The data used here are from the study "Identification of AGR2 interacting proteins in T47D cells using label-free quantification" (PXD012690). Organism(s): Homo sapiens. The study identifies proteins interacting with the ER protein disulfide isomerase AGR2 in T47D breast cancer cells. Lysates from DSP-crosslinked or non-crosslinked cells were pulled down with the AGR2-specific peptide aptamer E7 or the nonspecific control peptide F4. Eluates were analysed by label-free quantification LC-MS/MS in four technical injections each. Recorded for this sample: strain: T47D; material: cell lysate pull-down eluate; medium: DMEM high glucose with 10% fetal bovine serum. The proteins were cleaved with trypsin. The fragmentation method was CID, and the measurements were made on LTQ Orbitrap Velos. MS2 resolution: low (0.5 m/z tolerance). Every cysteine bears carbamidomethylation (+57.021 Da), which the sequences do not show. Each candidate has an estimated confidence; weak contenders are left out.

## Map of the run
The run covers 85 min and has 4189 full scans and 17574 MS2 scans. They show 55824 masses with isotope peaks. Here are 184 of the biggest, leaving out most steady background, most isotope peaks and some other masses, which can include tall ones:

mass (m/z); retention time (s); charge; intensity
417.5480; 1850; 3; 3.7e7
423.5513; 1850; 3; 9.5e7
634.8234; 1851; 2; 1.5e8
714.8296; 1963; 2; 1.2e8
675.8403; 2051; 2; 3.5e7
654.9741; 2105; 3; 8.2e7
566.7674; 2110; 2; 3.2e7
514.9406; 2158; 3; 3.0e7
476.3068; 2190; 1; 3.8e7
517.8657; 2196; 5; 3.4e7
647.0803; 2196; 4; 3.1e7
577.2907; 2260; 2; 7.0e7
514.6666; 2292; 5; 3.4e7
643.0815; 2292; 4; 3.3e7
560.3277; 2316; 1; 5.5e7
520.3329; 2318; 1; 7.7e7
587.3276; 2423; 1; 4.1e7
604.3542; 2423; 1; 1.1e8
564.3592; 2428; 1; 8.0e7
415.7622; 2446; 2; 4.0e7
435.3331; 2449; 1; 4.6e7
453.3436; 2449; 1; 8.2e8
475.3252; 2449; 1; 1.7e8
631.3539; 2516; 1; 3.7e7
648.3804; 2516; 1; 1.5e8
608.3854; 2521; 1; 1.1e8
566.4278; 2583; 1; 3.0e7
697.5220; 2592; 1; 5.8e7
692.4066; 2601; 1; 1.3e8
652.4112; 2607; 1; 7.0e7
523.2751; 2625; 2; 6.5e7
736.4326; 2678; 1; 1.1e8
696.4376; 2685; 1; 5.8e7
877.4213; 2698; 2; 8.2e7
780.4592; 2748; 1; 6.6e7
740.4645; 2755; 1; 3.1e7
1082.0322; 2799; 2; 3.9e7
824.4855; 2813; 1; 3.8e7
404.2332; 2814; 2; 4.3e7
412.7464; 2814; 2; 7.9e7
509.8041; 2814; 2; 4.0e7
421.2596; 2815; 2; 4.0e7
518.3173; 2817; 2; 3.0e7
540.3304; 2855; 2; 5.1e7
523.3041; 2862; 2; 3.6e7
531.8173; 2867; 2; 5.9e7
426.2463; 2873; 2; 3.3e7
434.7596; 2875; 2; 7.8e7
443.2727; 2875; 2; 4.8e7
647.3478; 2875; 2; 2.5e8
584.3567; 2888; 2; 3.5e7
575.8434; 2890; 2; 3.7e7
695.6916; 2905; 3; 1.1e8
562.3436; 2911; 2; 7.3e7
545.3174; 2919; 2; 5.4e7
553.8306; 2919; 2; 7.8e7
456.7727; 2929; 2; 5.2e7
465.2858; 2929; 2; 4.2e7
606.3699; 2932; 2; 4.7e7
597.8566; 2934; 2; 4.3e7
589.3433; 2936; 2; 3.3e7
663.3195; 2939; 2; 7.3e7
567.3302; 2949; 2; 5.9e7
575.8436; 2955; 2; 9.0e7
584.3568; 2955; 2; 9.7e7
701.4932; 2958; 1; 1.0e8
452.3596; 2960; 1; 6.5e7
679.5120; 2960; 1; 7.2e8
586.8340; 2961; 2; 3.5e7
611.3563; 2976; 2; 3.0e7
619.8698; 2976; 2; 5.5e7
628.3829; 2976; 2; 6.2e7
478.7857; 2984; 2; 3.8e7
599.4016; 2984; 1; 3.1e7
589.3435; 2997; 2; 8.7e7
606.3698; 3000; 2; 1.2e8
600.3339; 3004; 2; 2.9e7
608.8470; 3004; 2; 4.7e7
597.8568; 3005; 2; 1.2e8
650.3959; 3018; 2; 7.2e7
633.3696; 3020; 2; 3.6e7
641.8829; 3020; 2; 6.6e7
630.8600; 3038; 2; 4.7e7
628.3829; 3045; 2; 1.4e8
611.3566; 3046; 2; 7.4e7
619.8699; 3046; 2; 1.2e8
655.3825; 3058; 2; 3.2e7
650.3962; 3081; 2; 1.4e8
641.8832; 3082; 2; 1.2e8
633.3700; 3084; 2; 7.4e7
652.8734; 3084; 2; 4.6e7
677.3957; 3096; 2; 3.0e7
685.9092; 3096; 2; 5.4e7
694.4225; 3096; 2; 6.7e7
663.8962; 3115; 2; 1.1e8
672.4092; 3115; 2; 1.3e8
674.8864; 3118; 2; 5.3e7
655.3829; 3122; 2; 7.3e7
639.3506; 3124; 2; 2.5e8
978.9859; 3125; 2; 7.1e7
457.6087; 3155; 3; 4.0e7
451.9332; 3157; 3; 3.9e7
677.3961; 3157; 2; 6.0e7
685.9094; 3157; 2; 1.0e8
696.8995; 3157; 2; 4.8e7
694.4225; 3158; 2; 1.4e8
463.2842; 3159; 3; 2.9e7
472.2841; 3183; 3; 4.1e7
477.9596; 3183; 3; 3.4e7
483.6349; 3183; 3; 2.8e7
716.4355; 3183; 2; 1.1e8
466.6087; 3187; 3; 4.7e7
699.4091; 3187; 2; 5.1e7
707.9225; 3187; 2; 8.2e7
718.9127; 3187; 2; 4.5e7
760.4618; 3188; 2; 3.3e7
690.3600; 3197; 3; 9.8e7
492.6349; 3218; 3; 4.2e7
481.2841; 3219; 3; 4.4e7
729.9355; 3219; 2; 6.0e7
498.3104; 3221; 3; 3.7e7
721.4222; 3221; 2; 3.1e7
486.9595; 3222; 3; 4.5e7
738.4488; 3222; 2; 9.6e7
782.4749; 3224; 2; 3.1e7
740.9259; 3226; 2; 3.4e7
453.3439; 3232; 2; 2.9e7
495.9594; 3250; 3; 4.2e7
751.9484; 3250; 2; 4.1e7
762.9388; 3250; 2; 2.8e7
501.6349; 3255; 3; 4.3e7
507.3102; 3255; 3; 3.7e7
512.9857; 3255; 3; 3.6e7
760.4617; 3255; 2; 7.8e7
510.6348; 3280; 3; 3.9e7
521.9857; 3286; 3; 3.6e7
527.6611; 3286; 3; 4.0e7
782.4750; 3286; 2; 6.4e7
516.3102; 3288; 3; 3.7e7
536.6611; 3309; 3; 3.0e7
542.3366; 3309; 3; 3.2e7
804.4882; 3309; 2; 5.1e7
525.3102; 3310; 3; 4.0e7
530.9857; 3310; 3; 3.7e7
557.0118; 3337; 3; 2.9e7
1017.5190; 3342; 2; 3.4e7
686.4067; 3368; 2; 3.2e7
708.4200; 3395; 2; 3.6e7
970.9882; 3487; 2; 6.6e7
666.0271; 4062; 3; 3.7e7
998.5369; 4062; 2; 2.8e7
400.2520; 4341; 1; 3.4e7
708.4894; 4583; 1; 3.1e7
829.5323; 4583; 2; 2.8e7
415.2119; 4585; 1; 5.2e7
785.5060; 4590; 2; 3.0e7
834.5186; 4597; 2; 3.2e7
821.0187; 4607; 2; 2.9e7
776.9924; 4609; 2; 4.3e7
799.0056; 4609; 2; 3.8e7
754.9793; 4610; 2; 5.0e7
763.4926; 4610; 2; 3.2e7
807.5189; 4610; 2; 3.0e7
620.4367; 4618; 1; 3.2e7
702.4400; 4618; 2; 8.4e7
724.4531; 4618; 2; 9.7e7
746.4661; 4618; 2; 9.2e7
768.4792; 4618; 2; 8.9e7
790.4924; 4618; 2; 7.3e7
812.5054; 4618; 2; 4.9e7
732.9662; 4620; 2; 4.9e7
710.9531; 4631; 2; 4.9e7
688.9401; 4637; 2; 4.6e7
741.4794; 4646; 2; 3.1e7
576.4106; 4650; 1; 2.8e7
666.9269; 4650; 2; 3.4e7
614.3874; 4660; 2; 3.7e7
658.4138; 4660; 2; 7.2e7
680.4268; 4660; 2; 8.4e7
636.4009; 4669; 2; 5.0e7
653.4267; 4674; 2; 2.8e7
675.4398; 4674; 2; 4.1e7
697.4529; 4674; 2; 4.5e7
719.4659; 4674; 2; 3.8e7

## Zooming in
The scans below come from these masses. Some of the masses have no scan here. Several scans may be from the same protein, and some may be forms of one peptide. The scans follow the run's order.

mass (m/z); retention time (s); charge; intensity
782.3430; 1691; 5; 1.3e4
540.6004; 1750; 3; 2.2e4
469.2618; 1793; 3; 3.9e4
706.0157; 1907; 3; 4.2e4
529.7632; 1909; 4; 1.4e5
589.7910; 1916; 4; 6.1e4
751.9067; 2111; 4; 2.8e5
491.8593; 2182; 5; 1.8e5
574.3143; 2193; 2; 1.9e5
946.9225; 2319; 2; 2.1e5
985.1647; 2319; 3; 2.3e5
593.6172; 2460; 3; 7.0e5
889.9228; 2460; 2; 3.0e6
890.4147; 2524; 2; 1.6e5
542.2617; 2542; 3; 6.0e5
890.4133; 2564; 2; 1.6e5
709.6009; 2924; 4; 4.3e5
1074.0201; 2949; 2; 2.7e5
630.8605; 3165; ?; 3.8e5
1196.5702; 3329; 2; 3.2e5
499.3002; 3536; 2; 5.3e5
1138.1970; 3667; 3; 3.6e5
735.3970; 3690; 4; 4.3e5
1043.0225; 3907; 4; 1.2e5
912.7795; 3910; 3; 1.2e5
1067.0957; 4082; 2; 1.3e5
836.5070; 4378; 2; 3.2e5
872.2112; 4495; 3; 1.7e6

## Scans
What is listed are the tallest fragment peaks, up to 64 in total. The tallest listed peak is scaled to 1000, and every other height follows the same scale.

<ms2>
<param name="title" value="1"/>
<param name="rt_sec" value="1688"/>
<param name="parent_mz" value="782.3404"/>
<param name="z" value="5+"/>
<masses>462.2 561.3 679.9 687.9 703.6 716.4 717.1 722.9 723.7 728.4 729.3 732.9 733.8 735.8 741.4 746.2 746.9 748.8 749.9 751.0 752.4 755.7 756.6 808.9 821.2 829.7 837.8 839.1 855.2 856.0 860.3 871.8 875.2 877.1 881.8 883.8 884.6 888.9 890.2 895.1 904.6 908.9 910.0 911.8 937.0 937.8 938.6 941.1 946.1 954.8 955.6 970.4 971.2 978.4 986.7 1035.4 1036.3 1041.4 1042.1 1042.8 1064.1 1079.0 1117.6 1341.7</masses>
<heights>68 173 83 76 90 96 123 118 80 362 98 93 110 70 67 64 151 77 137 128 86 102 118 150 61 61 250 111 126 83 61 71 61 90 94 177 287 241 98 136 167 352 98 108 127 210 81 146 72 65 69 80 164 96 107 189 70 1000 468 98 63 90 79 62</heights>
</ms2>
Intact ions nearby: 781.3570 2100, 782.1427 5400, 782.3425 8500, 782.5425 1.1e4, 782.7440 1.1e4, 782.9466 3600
Proposed sequence: no peptide assigned

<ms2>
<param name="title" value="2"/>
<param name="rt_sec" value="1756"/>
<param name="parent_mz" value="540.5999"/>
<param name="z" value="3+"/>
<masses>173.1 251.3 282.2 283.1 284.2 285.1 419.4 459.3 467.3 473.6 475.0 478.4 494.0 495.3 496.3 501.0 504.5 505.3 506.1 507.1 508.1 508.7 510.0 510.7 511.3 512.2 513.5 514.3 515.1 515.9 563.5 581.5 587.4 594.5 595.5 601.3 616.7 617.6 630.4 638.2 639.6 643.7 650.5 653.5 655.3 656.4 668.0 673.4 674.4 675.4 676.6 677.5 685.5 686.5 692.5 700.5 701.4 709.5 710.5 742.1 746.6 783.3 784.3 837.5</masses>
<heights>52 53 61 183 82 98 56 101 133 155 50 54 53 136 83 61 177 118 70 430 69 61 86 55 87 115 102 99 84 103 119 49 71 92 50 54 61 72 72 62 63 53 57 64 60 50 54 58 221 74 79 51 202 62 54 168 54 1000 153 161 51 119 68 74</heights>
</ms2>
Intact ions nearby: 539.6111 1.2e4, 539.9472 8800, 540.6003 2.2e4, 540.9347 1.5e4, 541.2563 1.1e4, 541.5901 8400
Proposed sequence: HLEDCQYSQALKK
How sure: 99%
Alternatives: n/a
Fragment ions: y4 (459.3), y5 (587.4), y6 (674.4), y7 (837.5), y7^2 (419.4), y9^2 (563.5), y11^2 (685.5), y12^2 (742.1), b2 (251.3), b4 (495.3), b5 (655.3), b6 (783.3), b7^2 (473.6), b9^2 (581.5), b11^2 (673.4), a4 (467.3), y6 13C (675.4), b6 13C (784.3)

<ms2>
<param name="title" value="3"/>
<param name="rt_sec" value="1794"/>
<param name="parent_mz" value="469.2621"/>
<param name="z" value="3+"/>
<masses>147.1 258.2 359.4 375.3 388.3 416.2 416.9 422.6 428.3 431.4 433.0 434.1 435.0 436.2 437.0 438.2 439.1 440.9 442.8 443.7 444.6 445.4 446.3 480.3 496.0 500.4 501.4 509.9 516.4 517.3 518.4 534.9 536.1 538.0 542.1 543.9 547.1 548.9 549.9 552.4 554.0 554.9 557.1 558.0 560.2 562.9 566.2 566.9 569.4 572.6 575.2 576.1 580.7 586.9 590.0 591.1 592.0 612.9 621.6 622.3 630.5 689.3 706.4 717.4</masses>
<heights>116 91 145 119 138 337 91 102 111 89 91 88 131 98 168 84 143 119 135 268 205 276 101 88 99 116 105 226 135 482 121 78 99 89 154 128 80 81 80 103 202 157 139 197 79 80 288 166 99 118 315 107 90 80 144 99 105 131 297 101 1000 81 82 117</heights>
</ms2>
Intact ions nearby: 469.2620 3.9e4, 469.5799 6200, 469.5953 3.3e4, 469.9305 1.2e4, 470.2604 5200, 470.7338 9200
Proposed sequence: AETQSMKIELKK
How sure: 70%
Alternatives: anything else [30%]
Fragment ions: y1 (147.1), y3 (388.3), b9^2 (509.9), b8^2 or y7^2 (445.4), y4 or b5 (517.3), y5 or b11^2 (630.5)

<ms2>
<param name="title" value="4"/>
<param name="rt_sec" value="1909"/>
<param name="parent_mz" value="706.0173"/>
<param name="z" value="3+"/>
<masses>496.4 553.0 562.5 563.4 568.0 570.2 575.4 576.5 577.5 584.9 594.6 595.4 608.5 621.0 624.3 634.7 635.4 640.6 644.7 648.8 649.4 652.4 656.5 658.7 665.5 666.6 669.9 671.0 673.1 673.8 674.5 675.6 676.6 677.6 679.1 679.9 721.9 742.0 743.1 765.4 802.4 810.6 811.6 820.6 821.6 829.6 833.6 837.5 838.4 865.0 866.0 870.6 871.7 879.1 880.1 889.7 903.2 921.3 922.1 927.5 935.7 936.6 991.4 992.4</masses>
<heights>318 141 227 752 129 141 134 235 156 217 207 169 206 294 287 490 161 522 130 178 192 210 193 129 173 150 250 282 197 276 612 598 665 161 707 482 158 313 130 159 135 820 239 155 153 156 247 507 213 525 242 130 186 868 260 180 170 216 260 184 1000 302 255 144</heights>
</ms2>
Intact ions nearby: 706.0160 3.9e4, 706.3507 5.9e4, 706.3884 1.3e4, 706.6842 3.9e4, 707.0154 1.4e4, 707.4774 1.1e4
Against scan 2, the neutral mass is about 496.25 Da heavier. Recurring here: scan 2's y6, y7, y9^2 and y12^2. Moved by the same mass, divided by the ion's charge: scan 2's b4 to 991.4 (b8 here), b7^2 to 721.9 (b11^2 here), b9^2 to 829.6 (b13^2 here).
Proposed sequence: M[+15.9949]VIHHLEDCQYSQALKK
How sure: 99%
Alternatives: n/a
Fragment ions: y6 (674.5), y7 (837.5), y9^2 (563.4), y10^2 (621.0), y12^2 (742.0), y13^2 (810.6), y14^2 (879.1), y15^2 (935.7), b8 (991.4), b8^2 (496.4), b9^2 (576.5), b10^2 (640.6), b11^2 (721.9), b12^2 (765.4), b13^2 (829.6), b14^2 (865.0), y7 13C (838.4), b8 13C (992.4)

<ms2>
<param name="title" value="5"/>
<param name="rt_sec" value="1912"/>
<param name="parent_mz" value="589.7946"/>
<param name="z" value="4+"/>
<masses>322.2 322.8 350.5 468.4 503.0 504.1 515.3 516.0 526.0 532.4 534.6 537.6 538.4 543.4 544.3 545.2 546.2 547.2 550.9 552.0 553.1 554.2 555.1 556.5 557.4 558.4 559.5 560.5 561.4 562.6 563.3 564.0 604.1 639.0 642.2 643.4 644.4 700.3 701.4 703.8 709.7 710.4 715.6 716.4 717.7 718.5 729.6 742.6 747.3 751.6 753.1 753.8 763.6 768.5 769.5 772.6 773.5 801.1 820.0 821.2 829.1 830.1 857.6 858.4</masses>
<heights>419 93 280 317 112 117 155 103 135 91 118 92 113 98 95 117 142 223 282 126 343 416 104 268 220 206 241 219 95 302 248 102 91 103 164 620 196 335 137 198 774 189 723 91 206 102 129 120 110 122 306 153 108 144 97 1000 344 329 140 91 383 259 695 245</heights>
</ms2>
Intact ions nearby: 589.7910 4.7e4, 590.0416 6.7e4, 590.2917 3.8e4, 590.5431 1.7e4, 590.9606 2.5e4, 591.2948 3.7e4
Proposed sequence: VLQHYQESDKGEELGPGNVQ[+0.9840]K
How sure: 50%
Alternatives: VLQHYQESDKGEELGPGN[+0.9840]VQK [35%]; anything else [15%]
Too few site-determining ions to place the modification firmly.
Fragment ions (top candidate): y5 (546.2), y6 (643.4), y6^2 (322.2), y7 (700.3), y19^3 (715.6), y20^3 (753.1), b9^2 (550.9), b13^2 (772.6), b14^2 (829.1), b14^3 (553.1), b15^2 (857.6), y6 13C (644.4), y7 13C (701.4)

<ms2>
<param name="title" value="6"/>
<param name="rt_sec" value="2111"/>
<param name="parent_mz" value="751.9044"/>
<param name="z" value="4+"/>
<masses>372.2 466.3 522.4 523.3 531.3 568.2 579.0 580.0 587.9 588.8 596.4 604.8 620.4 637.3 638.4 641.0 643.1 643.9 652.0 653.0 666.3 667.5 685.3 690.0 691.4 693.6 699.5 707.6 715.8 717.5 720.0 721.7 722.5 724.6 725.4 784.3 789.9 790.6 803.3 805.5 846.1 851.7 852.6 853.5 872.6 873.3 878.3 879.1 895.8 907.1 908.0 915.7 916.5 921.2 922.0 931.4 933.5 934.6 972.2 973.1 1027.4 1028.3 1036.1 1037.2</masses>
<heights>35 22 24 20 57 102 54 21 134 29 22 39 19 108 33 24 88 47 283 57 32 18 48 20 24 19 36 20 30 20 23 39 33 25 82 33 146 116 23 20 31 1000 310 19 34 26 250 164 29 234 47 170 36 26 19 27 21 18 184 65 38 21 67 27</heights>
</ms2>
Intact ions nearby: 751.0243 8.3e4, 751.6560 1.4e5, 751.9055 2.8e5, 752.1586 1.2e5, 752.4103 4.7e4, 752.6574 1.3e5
Proposed sequence: NKEPPAPAQQLQPQPVAVQGPEPARVEK at M+1
How sure: 75%
Alternatives: anything else [25%]
Fragment ions: y6 (699.5), y16^2 (851.7), y16^3 (568.2), y17^2 (915.7), y18^2 (972.2), y19^2 (1036.1), y22^3 (789.9), y25^3 (878.3), b3 (372.2), b6 (637.3), b9 (933.5), b11^2 (587.9), b12^2 (652.0), b6 13C (638.4)

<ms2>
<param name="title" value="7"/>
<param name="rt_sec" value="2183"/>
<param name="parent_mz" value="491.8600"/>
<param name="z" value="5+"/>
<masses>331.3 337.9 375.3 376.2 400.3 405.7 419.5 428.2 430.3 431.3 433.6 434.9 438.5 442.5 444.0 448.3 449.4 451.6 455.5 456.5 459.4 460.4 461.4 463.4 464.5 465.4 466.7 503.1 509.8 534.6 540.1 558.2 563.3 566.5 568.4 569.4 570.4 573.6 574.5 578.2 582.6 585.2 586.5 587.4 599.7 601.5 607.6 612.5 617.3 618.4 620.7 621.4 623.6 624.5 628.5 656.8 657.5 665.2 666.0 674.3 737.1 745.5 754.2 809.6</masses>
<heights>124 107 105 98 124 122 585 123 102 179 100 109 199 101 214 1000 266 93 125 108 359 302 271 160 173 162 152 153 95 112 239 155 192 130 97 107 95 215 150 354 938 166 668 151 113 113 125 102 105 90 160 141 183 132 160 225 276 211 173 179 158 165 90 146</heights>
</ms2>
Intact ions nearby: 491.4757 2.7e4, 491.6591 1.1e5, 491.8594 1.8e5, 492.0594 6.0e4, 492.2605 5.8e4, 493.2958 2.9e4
Proposed sequence: KPLM[+15.9949]VIHHLEDCQYSQALKK at M+1
How sure: 98%
Alternatives: n/a
Fragment ions: y4 (459.4), y6 (674.3), y7^2 (419.5), y10^2 (620.7), y14^3 (586.5), b5 (585.2), b11^2 (665.2), b12^2 (745.5), b13^2 (809.6)

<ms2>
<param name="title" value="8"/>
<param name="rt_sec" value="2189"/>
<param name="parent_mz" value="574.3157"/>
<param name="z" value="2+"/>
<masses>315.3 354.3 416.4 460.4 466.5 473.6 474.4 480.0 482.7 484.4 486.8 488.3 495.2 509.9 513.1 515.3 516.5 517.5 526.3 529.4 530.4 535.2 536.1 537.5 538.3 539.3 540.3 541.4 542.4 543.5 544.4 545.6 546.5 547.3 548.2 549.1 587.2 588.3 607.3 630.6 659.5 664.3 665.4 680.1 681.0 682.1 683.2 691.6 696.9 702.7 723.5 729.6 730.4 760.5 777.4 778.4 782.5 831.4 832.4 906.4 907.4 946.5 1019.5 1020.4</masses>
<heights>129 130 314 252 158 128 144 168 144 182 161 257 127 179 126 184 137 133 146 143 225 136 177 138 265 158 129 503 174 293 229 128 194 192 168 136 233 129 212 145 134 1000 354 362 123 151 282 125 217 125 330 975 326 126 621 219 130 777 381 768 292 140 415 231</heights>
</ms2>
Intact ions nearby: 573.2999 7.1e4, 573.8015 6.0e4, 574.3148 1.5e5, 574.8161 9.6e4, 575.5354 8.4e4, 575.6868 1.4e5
Proposed sequence: KLEIGFNGNR
How sure: 99%
Alternatives: n/a
Fragment ions: y5 (607.3), y6 (664.3), y7 (777.4), y8 (906.4), y9 (1019.5), b4 (484.4), b5 (541.4), b3-NH3 (354.3), b5 13C (542.4), y6 13C (665.4), y7 13C (778.4), y8 13C (907.4), y9 13C (1020.4)

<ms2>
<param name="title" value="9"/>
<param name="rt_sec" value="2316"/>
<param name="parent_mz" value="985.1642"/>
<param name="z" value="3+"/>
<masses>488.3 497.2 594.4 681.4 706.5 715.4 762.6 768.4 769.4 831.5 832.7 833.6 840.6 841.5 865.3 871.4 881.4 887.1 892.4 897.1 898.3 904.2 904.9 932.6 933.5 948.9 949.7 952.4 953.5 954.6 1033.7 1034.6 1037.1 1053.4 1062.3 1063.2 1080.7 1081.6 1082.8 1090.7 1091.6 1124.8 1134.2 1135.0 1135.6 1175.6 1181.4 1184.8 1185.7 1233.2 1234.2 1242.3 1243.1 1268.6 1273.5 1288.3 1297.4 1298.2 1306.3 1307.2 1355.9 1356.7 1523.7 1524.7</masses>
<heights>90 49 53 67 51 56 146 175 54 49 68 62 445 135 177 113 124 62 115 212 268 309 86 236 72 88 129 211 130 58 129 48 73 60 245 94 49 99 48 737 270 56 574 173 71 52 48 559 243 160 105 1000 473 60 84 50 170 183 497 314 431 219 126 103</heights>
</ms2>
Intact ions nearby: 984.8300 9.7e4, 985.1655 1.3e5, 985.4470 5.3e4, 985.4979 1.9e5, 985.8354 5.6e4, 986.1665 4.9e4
Proposed sequence: IEVQDTSGGTTALRPSASTQALSSSVSSSK at M+1
How sure: 85%
Alternatives: anything else [15%]
Fragment ions: y6 (594.4), y7 (681.4), y8 (768.4), y9 (881.4), y10 (952.4), y11 (1080.7), y12 (1181.4), y13 (1268.6), y16 (1523.7), y16^2 (762.6), y17^2 (840.6), y18^2 (897.1), y19^2 (932.6), y21^2 (1033.7), y22^2 (1062.3), y23^2 (1090.7), y24^2 (1134.2), y25^2 (1184.8), y26^2 (1242.3), y27^2 (1306.3), y27^3 (871.4), y28^2 (1355.9), y28^3 (904.2), b13 (1273.5), b14^2 (715.4), y17-H2O^2 (831.5), y23-H2O^2 (1081.6), y25-H2O^2 (1175.6), y26-H2O^2 (1233.2), y27-H2O^2 (1297.4), y8 13C (769.4), y10 13C (953.5), y16 13C (1524.7)

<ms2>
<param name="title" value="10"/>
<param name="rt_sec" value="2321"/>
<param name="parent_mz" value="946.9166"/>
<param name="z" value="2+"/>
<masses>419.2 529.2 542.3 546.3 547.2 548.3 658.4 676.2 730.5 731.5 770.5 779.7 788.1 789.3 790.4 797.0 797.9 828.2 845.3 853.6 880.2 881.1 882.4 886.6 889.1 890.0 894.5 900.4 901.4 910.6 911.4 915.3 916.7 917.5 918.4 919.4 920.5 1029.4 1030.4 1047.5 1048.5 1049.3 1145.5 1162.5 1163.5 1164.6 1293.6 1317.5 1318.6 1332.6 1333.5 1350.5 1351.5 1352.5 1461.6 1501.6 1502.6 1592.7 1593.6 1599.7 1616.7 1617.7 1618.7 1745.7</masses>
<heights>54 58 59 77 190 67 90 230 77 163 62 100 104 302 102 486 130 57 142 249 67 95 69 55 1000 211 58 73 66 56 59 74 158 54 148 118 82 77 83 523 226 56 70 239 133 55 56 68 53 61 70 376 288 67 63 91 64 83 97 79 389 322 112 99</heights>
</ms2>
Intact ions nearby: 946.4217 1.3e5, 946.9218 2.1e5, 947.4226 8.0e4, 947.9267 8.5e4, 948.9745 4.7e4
Proposed sequence: DAINQGMDEELERDEK at M+1
How sure: 90%
Alternatives: n/a
Fragment ions: y4 (547.2), y5 (676.2), y6 (789.3), y7 (918.4), y8 (1047.5), y9 (1162.5), y10 (1293.6), y11 (1350.5), y13 (1592.7), y13^2 (797.0), y14^2 (853.6), y15^2 (889.1), b5 (542.3), b8 (845.3), b13 (1501.6), b14 (1616.7), b15 (1745.7), y4-H2O (529.2), y7-H2O (900.4), y8-H2O (1029.4), y8-NH3 (1030.4), y9-NH3 (1145.5), y11-H2O (1332.6), y11-NH3 (1333.5), y12-NH3 (1461.6), b8-NH3 (828.2), b14-NH3 (1599.7), a12 (1317.5), y4 13C (548.3), y6 13C (790.4), y8 13C (1048.5), y9 13C (1163.5), y11 13C (1351.5), b13 13C (1502.6), y13 13C (1593.6), b14 13C (1617.7)

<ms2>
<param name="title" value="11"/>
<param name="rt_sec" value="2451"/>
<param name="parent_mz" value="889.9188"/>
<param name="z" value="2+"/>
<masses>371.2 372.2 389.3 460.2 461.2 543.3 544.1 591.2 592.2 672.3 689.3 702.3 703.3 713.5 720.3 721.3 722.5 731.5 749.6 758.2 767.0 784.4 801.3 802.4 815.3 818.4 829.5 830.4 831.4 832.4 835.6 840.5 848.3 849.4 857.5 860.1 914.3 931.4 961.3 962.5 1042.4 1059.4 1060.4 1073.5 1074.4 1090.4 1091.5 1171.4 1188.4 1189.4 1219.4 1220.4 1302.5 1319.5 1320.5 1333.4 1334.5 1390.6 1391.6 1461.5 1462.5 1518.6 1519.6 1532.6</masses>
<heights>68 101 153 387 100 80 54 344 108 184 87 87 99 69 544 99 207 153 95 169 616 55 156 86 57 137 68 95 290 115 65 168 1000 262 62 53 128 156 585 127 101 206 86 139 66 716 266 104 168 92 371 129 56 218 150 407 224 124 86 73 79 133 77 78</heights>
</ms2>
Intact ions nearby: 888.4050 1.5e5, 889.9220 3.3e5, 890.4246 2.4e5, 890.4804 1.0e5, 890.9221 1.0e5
Proposed sequence: VFAQNEEIQEMAQNK
How sure: 99%
Alternatives: n/a
Fragment ions: y3 (389.3), y4 (460.2), y5 (591.2), y6 (720.3), y7 (848.3), y8 (961.3), y9 (1090.4), y10 (1219.4), y11 (1333.4), y12 (1461.5), y12^2 (731.5), y13 (1532.6), y13^2 (767.0), y14^2 (840.5), b6 (689.3), b7 (818.4), b8 (931.4), b9 (1059.4), b10 (1188.4), b11 (1319.5), b12 (1390.6), b13 (1518.6), y3-H2O (371.2), y3-NH3 (372.2), y6-H2O (702.3), y6-NH3 (703.3), y7-H2O (830.4), y9-NH3 (1073.5), b5-NH3 (543.3), b6-NH3 (672.3), b7-NH3 (801.3), b8-NH3 (914.3), b9-NH3 (1042.4), b10-NH3 (1171.4), b11-NH3 (1302.5), y14-H2O^2 or y7-NH3 (831.4), y4 13C (461.2), y5 13C (592.2), y6 13C (721.3), b7-NH3 13C (802.4), y7 13C (849.4), y8 13C (962.5), b9 13C (1060.4), y9-NH3 13C (1074.4), y9 13C (1091.5), b10 13C (1189.4), y10 13C (1220.4), b11 13C (1320.5), y11 13C (1334.5), b12 13C (1391.6), y12 13C (1462.5), b13 13C (1519.6)

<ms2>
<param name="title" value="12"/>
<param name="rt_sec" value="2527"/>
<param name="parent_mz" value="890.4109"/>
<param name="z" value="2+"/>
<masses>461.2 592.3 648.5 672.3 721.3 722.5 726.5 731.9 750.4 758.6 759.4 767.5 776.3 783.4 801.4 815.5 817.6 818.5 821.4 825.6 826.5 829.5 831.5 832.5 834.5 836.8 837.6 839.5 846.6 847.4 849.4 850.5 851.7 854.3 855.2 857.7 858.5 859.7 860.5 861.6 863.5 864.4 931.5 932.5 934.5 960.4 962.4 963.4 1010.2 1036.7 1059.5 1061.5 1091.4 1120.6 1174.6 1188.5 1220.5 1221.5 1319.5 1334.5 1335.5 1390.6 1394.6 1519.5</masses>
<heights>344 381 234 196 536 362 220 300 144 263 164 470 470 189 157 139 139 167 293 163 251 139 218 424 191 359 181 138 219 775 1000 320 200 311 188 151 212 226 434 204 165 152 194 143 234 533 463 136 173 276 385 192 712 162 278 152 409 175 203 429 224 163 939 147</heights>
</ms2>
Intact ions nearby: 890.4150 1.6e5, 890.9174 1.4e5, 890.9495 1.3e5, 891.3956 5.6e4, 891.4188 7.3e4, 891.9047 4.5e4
Compared with scan 11, the neutral mass is about 0.98 Da heavier. Recurring here: scan 11's b8, b9, b10, b11, b12 and y12^2.
Proposed sequence: VFAQNEEIQEMAQ[+0.9840]NK
How sure: 65%
Alternatives: VFAQNEEIQEMAQN[+0.9840]K [30%]
Too few site-determining ions to place the modification firmly.
Fragment ions (top candidate): y4 (461.2), y5 (592.3), y6 (721.3), y7 (849.4), y8 (962.4), y9 (1091.4), y10 (1220.5), y11 (1334.5), y12^2 (731.9), y13^2 (767.5), b8 (931.5), b9 (1059.5), b10 (1188.5), b11 (1319.5), b12 (1390.6), b6-NH3 (672.3), b7-NH3 (801.4), y7 13C (850.5), b8 13C (932.5), y8 13C (963.4), y10 13C (1221.5), y11 13C (1335.5)

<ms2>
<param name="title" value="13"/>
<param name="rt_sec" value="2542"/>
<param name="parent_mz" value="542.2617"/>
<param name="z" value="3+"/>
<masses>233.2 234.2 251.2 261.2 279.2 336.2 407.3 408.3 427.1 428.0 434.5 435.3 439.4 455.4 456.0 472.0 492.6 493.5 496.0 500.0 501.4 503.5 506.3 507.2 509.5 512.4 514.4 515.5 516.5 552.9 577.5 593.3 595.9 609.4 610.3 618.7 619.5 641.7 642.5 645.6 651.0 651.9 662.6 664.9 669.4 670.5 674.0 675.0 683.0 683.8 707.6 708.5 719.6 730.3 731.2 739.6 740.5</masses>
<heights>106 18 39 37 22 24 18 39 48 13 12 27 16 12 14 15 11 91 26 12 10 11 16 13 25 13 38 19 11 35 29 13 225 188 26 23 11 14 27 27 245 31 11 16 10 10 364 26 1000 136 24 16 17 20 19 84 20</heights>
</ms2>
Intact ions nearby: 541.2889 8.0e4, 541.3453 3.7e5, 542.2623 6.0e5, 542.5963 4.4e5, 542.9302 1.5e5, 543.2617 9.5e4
Proposed sequence: FIM[+15.9949]LNLM[+15.9949]HETTDK
How sure: 99%
Alternatives: n/a
Fragment ions: y8^2 (496.0), y9^2 (552.9), y10^2 (609.4), y11^2 (683.0), y12^2 (739.6), y12^3 (493.5), b2 (261.2), b3 (408.3), a2 (233.2)

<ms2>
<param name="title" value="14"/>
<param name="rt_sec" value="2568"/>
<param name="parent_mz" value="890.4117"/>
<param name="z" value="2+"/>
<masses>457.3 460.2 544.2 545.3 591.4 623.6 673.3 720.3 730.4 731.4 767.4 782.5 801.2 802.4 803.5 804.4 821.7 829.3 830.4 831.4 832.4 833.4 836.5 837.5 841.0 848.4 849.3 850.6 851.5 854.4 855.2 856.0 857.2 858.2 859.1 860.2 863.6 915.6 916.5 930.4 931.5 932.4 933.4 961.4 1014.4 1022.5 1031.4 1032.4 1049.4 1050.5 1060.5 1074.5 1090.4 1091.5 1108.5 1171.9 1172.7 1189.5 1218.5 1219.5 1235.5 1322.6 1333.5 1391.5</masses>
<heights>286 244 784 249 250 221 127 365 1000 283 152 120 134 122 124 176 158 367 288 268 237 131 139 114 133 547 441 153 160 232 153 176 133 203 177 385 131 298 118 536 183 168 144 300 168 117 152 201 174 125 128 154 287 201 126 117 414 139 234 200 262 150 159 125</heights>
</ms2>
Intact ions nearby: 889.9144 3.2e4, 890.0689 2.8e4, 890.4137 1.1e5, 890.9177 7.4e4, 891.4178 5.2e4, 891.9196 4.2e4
Compared with scan 11, the neutral mass is about 0.99 Da heavier. Shared peaks include that scan's y5, y6, y7, y8, y9, y11, y13^2 and y14^2.
Proposed sequence: VFAQ[+0.9840]NEEIQEMAQNK
How sure: 90%
Alternatives: n/a
Fragment ions: y4 (460.2), y5 (591.4), y6 (720.3), y7 (848.4), y8 (961.4), y9 (1090.4), y11 (1333.5), y13^2 (767.4), y14^2 (841.0), b9 (1060.5), b10 (1189.5), b12 (1391.5), b5-NH3 (544.2), b6-NH3 (673.3), b5-NH3 13C (545.3), y9 13C (1091.5)

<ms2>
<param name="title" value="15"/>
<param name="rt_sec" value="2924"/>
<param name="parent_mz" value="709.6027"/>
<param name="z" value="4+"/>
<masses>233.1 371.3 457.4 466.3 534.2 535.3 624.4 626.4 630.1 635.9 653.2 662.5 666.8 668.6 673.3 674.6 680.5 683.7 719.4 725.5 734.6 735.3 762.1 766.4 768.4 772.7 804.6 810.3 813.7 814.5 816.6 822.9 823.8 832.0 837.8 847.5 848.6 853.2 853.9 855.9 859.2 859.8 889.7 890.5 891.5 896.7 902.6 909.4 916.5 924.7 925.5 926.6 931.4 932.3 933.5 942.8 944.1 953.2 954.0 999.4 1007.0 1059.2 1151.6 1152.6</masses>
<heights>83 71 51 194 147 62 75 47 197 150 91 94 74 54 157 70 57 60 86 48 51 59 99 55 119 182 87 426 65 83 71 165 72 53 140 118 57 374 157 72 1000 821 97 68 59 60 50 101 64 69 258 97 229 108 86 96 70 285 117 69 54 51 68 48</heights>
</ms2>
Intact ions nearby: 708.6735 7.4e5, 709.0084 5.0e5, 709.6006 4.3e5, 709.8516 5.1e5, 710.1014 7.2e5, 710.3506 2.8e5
Proposed sequence: FIMLNLM[+15.9949]HETTDKNLSPDGQYVPR
How sure: 50%
Alternatives: FIM[+15.9949]LNLMHETTDKNLSPDGQYVPR [35%]
Too few site-determining ions to place the modification firmly.
Fragment ions (top candidate): y3 (371.3), y4 (534.2), y5 (662.5), y6 (719.4), y8 (931.4), y8^2 (466.3), y17^3 (653.2), y22^3 (859.2), b14^2 (853.2), b15^2 (909.4), b16^2 (953.2), b16^3 (635.9), b18^2 (1059.2), b20^2 (1151.6), b20^3 (768.4), b8-NH3 (999.4), a2 (233.1), y4 13C (535.3), y8 13C (932.3)

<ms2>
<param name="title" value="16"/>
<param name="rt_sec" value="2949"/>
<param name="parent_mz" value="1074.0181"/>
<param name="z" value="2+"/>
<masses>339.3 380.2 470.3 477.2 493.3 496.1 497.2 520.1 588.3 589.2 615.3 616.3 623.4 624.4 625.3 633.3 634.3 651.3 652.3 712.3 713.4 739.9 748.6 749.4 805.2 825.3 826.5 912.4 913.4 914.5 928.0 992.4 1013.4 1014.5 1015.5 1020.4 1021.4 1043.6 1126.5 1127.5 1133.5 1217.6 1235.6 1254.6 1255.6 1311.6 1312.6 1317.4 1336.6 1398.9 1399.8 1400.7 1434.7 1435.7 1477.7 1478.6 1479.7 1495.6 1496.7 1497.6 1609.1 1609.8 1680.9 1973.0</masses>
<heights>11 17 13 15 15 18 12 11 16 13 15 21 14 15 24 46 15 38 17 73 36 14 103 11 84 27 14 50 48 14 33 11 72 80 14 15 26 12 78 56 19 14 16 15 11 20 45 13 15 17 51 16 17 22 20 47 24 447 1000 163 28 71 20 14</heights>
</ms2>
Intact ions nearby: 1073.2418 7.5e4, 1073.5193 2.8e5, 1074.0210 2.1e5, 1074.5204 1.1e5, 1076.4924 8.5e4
Proposed sequence: YESSALPSGQ[+0.9840]LTSLSEYASR
How sure: 65%
Alternatives: anything else [35%]
Fragment ions: y5 (625.3), y6 (712.3), y7 (825.3), y8 (912.4), y9 (1013.4), y10 (1126.5), y12 (1312.6), y13 (1399.8), y14 (1496.7), y14^2 (748.6), y15 (1609.8), y15^2 (805.2), y16 (1680.9), y18^2 (928.0), b6 (651.3), b10 (1021.4), b12 (1235.6), b14 (1435.7), y14-H2O (1478.6), b6-H2O (633.3), b12-H2O (1217.6), b6-H2O 13C (634.3), b6 13C (652.3), y6 13C (713.4), y7 13C (826.5), y10 13C (1127.5), y13 13C (1400.7), y14 13C (1497.6)

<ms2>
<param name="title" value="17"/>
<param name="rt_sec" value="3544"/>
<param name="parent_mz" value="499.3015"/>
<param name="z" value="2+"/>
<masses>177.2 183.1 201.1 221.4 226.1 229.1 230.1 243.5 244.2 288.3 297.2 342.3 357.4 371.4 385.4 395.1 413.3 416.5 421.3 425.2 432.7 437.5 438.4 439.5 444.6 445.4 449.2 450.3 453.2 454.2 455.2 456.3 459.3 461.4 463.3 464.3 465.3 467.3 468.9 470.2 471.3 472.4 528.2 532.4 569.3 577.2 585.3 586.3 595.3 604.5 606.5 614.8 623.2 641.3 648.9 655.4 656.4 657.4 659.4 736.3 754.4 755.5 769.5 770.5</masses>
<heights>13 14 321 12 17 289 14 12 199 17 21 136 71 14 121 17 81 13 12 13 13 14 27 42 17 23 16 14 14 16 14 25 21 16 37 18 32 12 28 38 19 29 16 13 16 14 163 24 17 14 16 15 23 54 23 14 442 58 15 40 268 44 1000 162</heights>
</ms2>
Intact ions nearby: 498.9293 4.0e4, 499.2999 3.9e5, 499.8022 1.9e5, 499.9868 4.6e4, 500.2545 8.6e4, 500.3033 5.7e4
Proposed sequence: DILADLIPK
How sure: 99%
Alternatives: n/a
Fragment ions: y2 (244.2), y3 (357.4), y5 (585.3), y6 (656.4), y7 (769.5), y7^2 (385.4), b2 (229.1), b3 (342.3), b4 (413.3), b6 (641.3), b7 (754.4), a2 (201.1), y5 13C (586.3), y6 13C (657.4), b7 13C (755.5), y7 13C (770.5)

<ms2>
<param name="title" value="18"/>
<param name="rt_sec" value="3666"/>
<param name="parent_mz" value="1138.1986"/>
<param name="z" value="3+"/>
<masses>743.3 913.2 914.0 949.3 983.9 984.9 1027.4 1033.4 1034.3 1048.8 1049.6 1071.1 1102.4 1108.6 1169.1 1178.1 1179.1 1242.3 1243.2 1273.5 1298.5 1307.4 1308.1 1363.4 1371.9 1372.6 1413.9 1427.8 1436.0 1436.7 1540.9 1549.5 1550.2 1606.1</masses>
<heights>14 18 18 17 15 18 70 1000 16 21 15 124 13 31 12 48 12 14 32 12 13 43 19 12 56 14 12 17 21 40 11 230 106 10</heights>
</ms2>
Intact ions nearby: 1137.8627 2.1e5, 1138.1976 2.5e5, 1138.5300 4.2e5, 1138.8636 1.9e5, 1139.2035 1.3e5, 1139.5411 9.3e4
Proposed sequence: TTIPEEEEEEEEAAGVVVEEELFHQQ[+0.9840]GTPR
How sure: 35%
Alternatives: TTIPEEEEEEEEAAGVVVEEELFHQ[+0.9840]QGTPR [30%]; TTIPEEEEEEEEAAGVVVEEELFHQQGTPR at M+1 [15%]; anything else [20%]
Fragment ions (top candidate): y21^2 (1178.1), y23^2 (1307.4), y24^2 (1371.9), y25^2 (1436.0), y27^2 (1549.5), y27^3 (1033.4), y28^3 (1071.1)

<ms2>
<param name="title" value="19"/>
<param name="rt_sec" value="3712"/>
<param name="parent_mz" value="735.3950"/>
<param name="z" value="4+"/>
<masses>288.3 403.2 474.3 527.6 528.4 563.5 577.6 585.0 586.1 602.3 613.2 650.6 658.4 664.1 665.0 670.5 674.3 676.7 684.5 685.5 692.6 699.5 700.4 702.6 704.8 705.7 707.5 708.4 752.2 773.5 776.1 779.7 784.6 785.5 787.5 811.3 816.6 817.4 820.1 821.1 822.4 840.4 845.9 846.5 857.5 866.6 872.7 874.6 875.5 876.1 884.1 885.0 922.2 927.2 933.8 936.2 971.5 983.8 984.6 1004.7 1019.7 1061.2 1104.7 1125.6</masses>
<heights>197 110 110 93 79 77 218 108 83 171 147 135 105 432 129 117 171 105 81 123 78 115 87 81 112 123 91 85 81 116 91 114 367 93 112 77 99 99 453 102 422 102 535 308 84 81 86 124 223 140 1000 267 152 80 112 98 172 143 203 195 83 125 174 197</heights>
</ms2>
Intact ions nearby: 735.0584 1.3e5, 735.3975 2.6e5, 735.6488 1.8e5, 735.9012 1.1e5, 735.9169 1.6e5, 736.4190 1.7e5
Proposed sequence: LSKEETVLATVQALQTASHLSQQADLR at M+1
How sure: 85%
Alternatives: anything else [15%]
Fragment ions: y2 (288.3), y3 (403.2), y4 (474.3), y5 (602.3), y7 (817.4), y12^2 (664.1), y15^2 (820.1), y16^2 (884.1), y17^2 (933.8), y19^2 (1019.7), y21^2 (1125.6), b7 (787.5), b9 (971.5), b18^2 (936.2), b19^2 (1004.7), b20^2 (1061.2), b21^2 (1104.7), b23^3 (822.4), b24^3 (845.9), b12^2 or y18-H2O^3 (650.6), y14^2 or y22^3 (784.6)

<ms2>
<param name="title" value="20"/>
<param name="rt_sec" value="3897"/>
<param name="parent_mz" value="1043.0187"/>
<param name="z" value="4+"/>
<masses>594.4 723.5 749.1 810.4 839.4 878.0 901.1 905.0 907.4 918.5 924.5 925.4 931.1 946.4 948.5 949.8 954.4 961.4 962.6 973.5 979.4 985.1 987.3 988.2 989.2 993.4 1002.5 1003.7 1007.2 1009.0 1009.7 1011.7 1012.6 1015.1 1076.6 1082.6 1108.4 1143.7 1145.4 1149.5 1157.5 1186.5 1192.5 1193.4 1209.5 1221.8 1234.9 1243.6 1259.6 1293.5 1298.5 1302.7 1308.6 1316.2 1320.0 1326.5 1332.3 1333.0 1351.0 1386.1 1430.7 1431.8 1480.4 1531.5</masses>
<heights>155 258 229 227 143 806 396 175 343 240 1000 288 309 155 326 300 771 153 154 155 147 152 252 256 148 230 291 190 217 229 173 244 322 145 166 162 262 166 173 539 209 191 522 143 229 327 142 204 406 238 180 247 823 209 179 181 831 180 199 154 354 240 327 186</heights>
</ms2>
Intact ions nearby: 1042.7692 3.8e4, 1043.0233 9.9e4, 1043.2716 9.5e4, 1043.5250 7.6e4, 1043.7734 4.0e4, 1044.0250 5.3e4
Proposed sequence: AALPSHVVTMLDNFPTNLHPM[+15.9949]SQLSAAVTALNSESNFAR at M+1
How sure: 80%
Alternatives: anything else [20%]
Fragment ions: y5 (594.4), y6 (723.5), y7 (810.4), y8 (924.5), y10 (1108.4), y11 (1209.5), y12 (1308.6), y19^2 (1007.2), b14^2 (749.1), b17^2 (905.0), b24^2 (1316.2), b24^3 (878.0), b27^2 (1430.7), b27^3 (954.4), b28^2 (1480.4), b33^3 (1149.5), b38^3 (1332.3), b23^2 or b36^3 (1259.6), y8 13C (925.4)

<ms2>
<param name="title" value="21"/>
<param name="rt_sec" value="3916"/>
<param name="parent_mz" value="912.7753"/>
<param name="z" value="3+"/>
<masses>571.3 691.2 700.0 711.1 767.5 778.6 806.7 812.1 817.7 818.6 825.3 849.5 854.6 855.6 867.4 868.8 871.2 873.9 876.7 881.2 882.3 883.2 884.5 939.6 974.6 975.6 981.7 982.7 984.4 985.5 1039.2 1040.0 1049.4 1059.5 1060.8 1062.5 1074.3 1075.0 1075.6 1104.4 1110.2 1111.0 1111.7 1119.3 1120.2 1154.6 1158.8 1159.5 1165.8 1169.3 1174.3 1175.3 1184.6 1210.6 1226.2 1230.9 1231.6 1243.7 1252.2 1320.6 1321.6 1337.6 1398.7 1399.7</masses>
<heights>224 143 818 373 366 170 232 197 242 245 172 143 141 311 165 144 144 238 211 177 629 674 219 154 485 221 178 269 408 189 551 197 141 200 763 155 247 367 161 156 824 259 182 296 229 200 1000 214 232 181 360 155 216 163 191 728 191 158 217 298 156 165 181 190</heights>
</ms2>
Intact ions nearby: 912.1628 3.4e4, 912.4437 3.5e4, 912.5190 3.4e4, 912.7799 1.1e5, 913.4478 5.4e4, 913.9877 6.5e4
Proposed sequence: unidentified

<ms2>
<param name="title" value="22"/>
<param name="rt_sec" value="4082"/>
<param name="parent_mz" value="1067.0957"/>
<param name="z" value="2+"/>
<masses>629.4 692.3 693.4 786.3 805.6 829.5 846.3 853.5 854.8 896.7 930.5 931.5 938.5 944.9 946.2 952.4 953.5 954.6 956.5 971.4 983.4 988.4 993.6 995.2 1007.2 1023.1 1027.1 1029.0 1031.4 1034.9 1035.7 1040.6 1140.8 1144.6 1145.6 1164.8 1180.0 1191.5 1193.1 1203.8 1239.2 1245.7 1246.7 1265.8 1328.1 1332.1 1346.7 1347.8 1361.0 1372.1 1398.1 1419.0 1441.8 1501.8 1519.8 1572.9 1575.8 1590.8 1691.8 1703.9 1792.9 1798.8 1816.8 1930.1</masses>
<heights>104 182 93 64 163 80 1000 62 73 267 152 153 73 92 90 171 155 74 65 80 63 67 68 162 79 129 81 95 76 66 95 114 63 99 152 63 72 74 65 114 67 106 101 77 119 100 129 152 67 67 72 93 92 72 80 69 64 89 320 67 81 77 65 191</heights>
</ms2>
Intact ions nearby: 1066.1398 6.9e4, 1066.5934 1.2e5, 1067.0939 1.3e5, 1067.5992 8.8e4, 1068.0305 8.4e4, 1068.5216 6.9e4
Proposed sequence: no confident match

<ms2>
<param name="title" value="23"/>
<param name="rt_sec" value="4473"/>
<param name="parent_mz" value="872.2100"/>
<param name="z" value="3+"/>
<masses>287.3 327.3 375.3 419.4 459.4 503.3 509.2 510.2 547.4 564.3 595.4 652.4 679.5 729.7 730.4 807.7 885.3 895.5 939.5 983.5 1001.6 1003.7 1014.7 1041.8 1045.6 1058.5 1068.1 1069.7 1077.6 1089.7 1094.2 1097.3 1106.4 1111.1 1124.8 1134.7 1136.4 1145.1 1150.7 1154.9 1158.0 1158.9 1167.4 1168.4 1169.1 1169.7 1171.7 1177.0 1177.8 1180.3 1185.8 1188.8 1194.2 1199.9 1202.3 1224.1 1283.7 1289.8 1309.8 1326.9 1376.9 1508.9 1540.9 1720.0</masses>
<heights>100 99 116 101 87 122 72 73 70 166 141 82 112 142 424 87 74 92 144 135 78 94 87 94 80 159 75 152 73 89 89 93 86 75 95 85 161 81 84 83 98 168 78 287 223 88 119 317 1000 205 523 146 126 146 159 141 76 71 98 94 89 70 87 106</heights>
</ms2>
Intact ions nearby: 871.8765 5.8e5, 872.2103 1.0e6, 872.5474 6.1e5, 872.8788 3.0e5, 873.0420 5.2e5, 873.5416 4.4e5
Proposed sequence: not identified

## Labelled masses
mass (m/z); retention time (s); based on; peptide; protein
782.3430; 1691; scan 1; unassigned; -
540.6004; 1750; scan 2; HLEDCQYSQALKK; AGR3
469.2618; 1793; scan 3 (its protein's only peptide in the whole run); AETQSMKIELKK (uncertain); FILIP1, if the peptide is right (rests on one peptide)
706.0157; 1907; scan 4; M[+15.9949]VIHHLEDCQYSQALKK; AGR3
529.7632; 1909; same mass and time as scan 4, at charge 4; M[+15.9949]VIHHLEDCQYSQALKK; AGR3
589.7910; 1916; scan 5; VLQHYQESDKGEELGPGNVQ[+0.9840]K (site uncertain); MTCH2
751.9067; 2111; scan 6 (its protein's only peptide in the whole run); NKEPPAPAQQLQPQPVAVQGPEPARVEK at M+1 (uncertain); TMEM165, if the peptide is right (rests on one peptide)
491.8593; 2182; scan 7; KPLM[+15.9949]VIHHLEDCQYSQALKK at M+1; AGR3
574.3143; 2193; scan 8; KLEIGFNGNR; TM9SF3
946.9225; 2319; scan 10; DAINQGMDEELERDEK at M+1; PDHB
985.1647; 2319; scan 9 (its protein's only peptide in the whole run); IEVQDTSGGTTALRPSASTQALSSSVSSSK at M+1; DDB1 (rests on one peptide)
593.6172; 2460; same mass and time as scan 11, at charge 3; VFAQNEEIQEMAQNK; AGR3
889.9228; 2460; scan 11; VFAQNEEIQEMAQNK; AGR3
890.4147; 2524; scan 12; VFAQNEEIQEMAQ[+0.9840]NK (site uncertain); AGR3
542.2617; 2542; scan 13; FIM[+15.9949]LNLM[+15.9949]HETTDK; AGR3
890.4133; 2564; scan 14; VFAQ[+0.9840]NEEIQEMAQNK; AGR3
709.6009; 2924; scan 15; FIMLNLM[+15.9949]HETTDKNLSPDGQYVPR (site uncertain); AGR3
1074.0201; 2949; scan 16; YESSALPSGQ[+0.9840]LTSLSEYASR (uncertain); TRAP1, if the peptide is right
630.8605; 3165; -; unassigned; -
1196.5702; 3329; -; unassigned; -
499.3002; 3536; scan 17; DILADLIPK; CS
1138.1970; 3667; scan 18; TTIPEEEEEEEEAAGVVVEEELFHQQ[+0.9840]GTPR (only a guess); LMNB1, if the peptide is right
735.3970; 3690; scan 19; LSKEETVLATVQALQTASHLSQQADLR at M+1; RPN2
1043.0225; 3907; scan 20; AALPSHVVTMLDNFPTNLHPM[+15.9949]SQLSAAVTALNSESNFAR at M+1 (uncertain); CS, if the peptide is right
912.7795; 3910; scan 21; unassigned; -
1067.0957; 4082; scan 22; unassigned; -
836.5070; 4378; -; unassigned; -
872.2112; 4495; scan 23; unassigned; -

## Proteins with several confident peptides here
- Scans 2, 4, 7, 11, 12, 13, 14 and 15: 6 peptides of Anterior gradient protein 3 (AGR3, Q8TD06). These scans cover residues 60-118 of its 166 residues.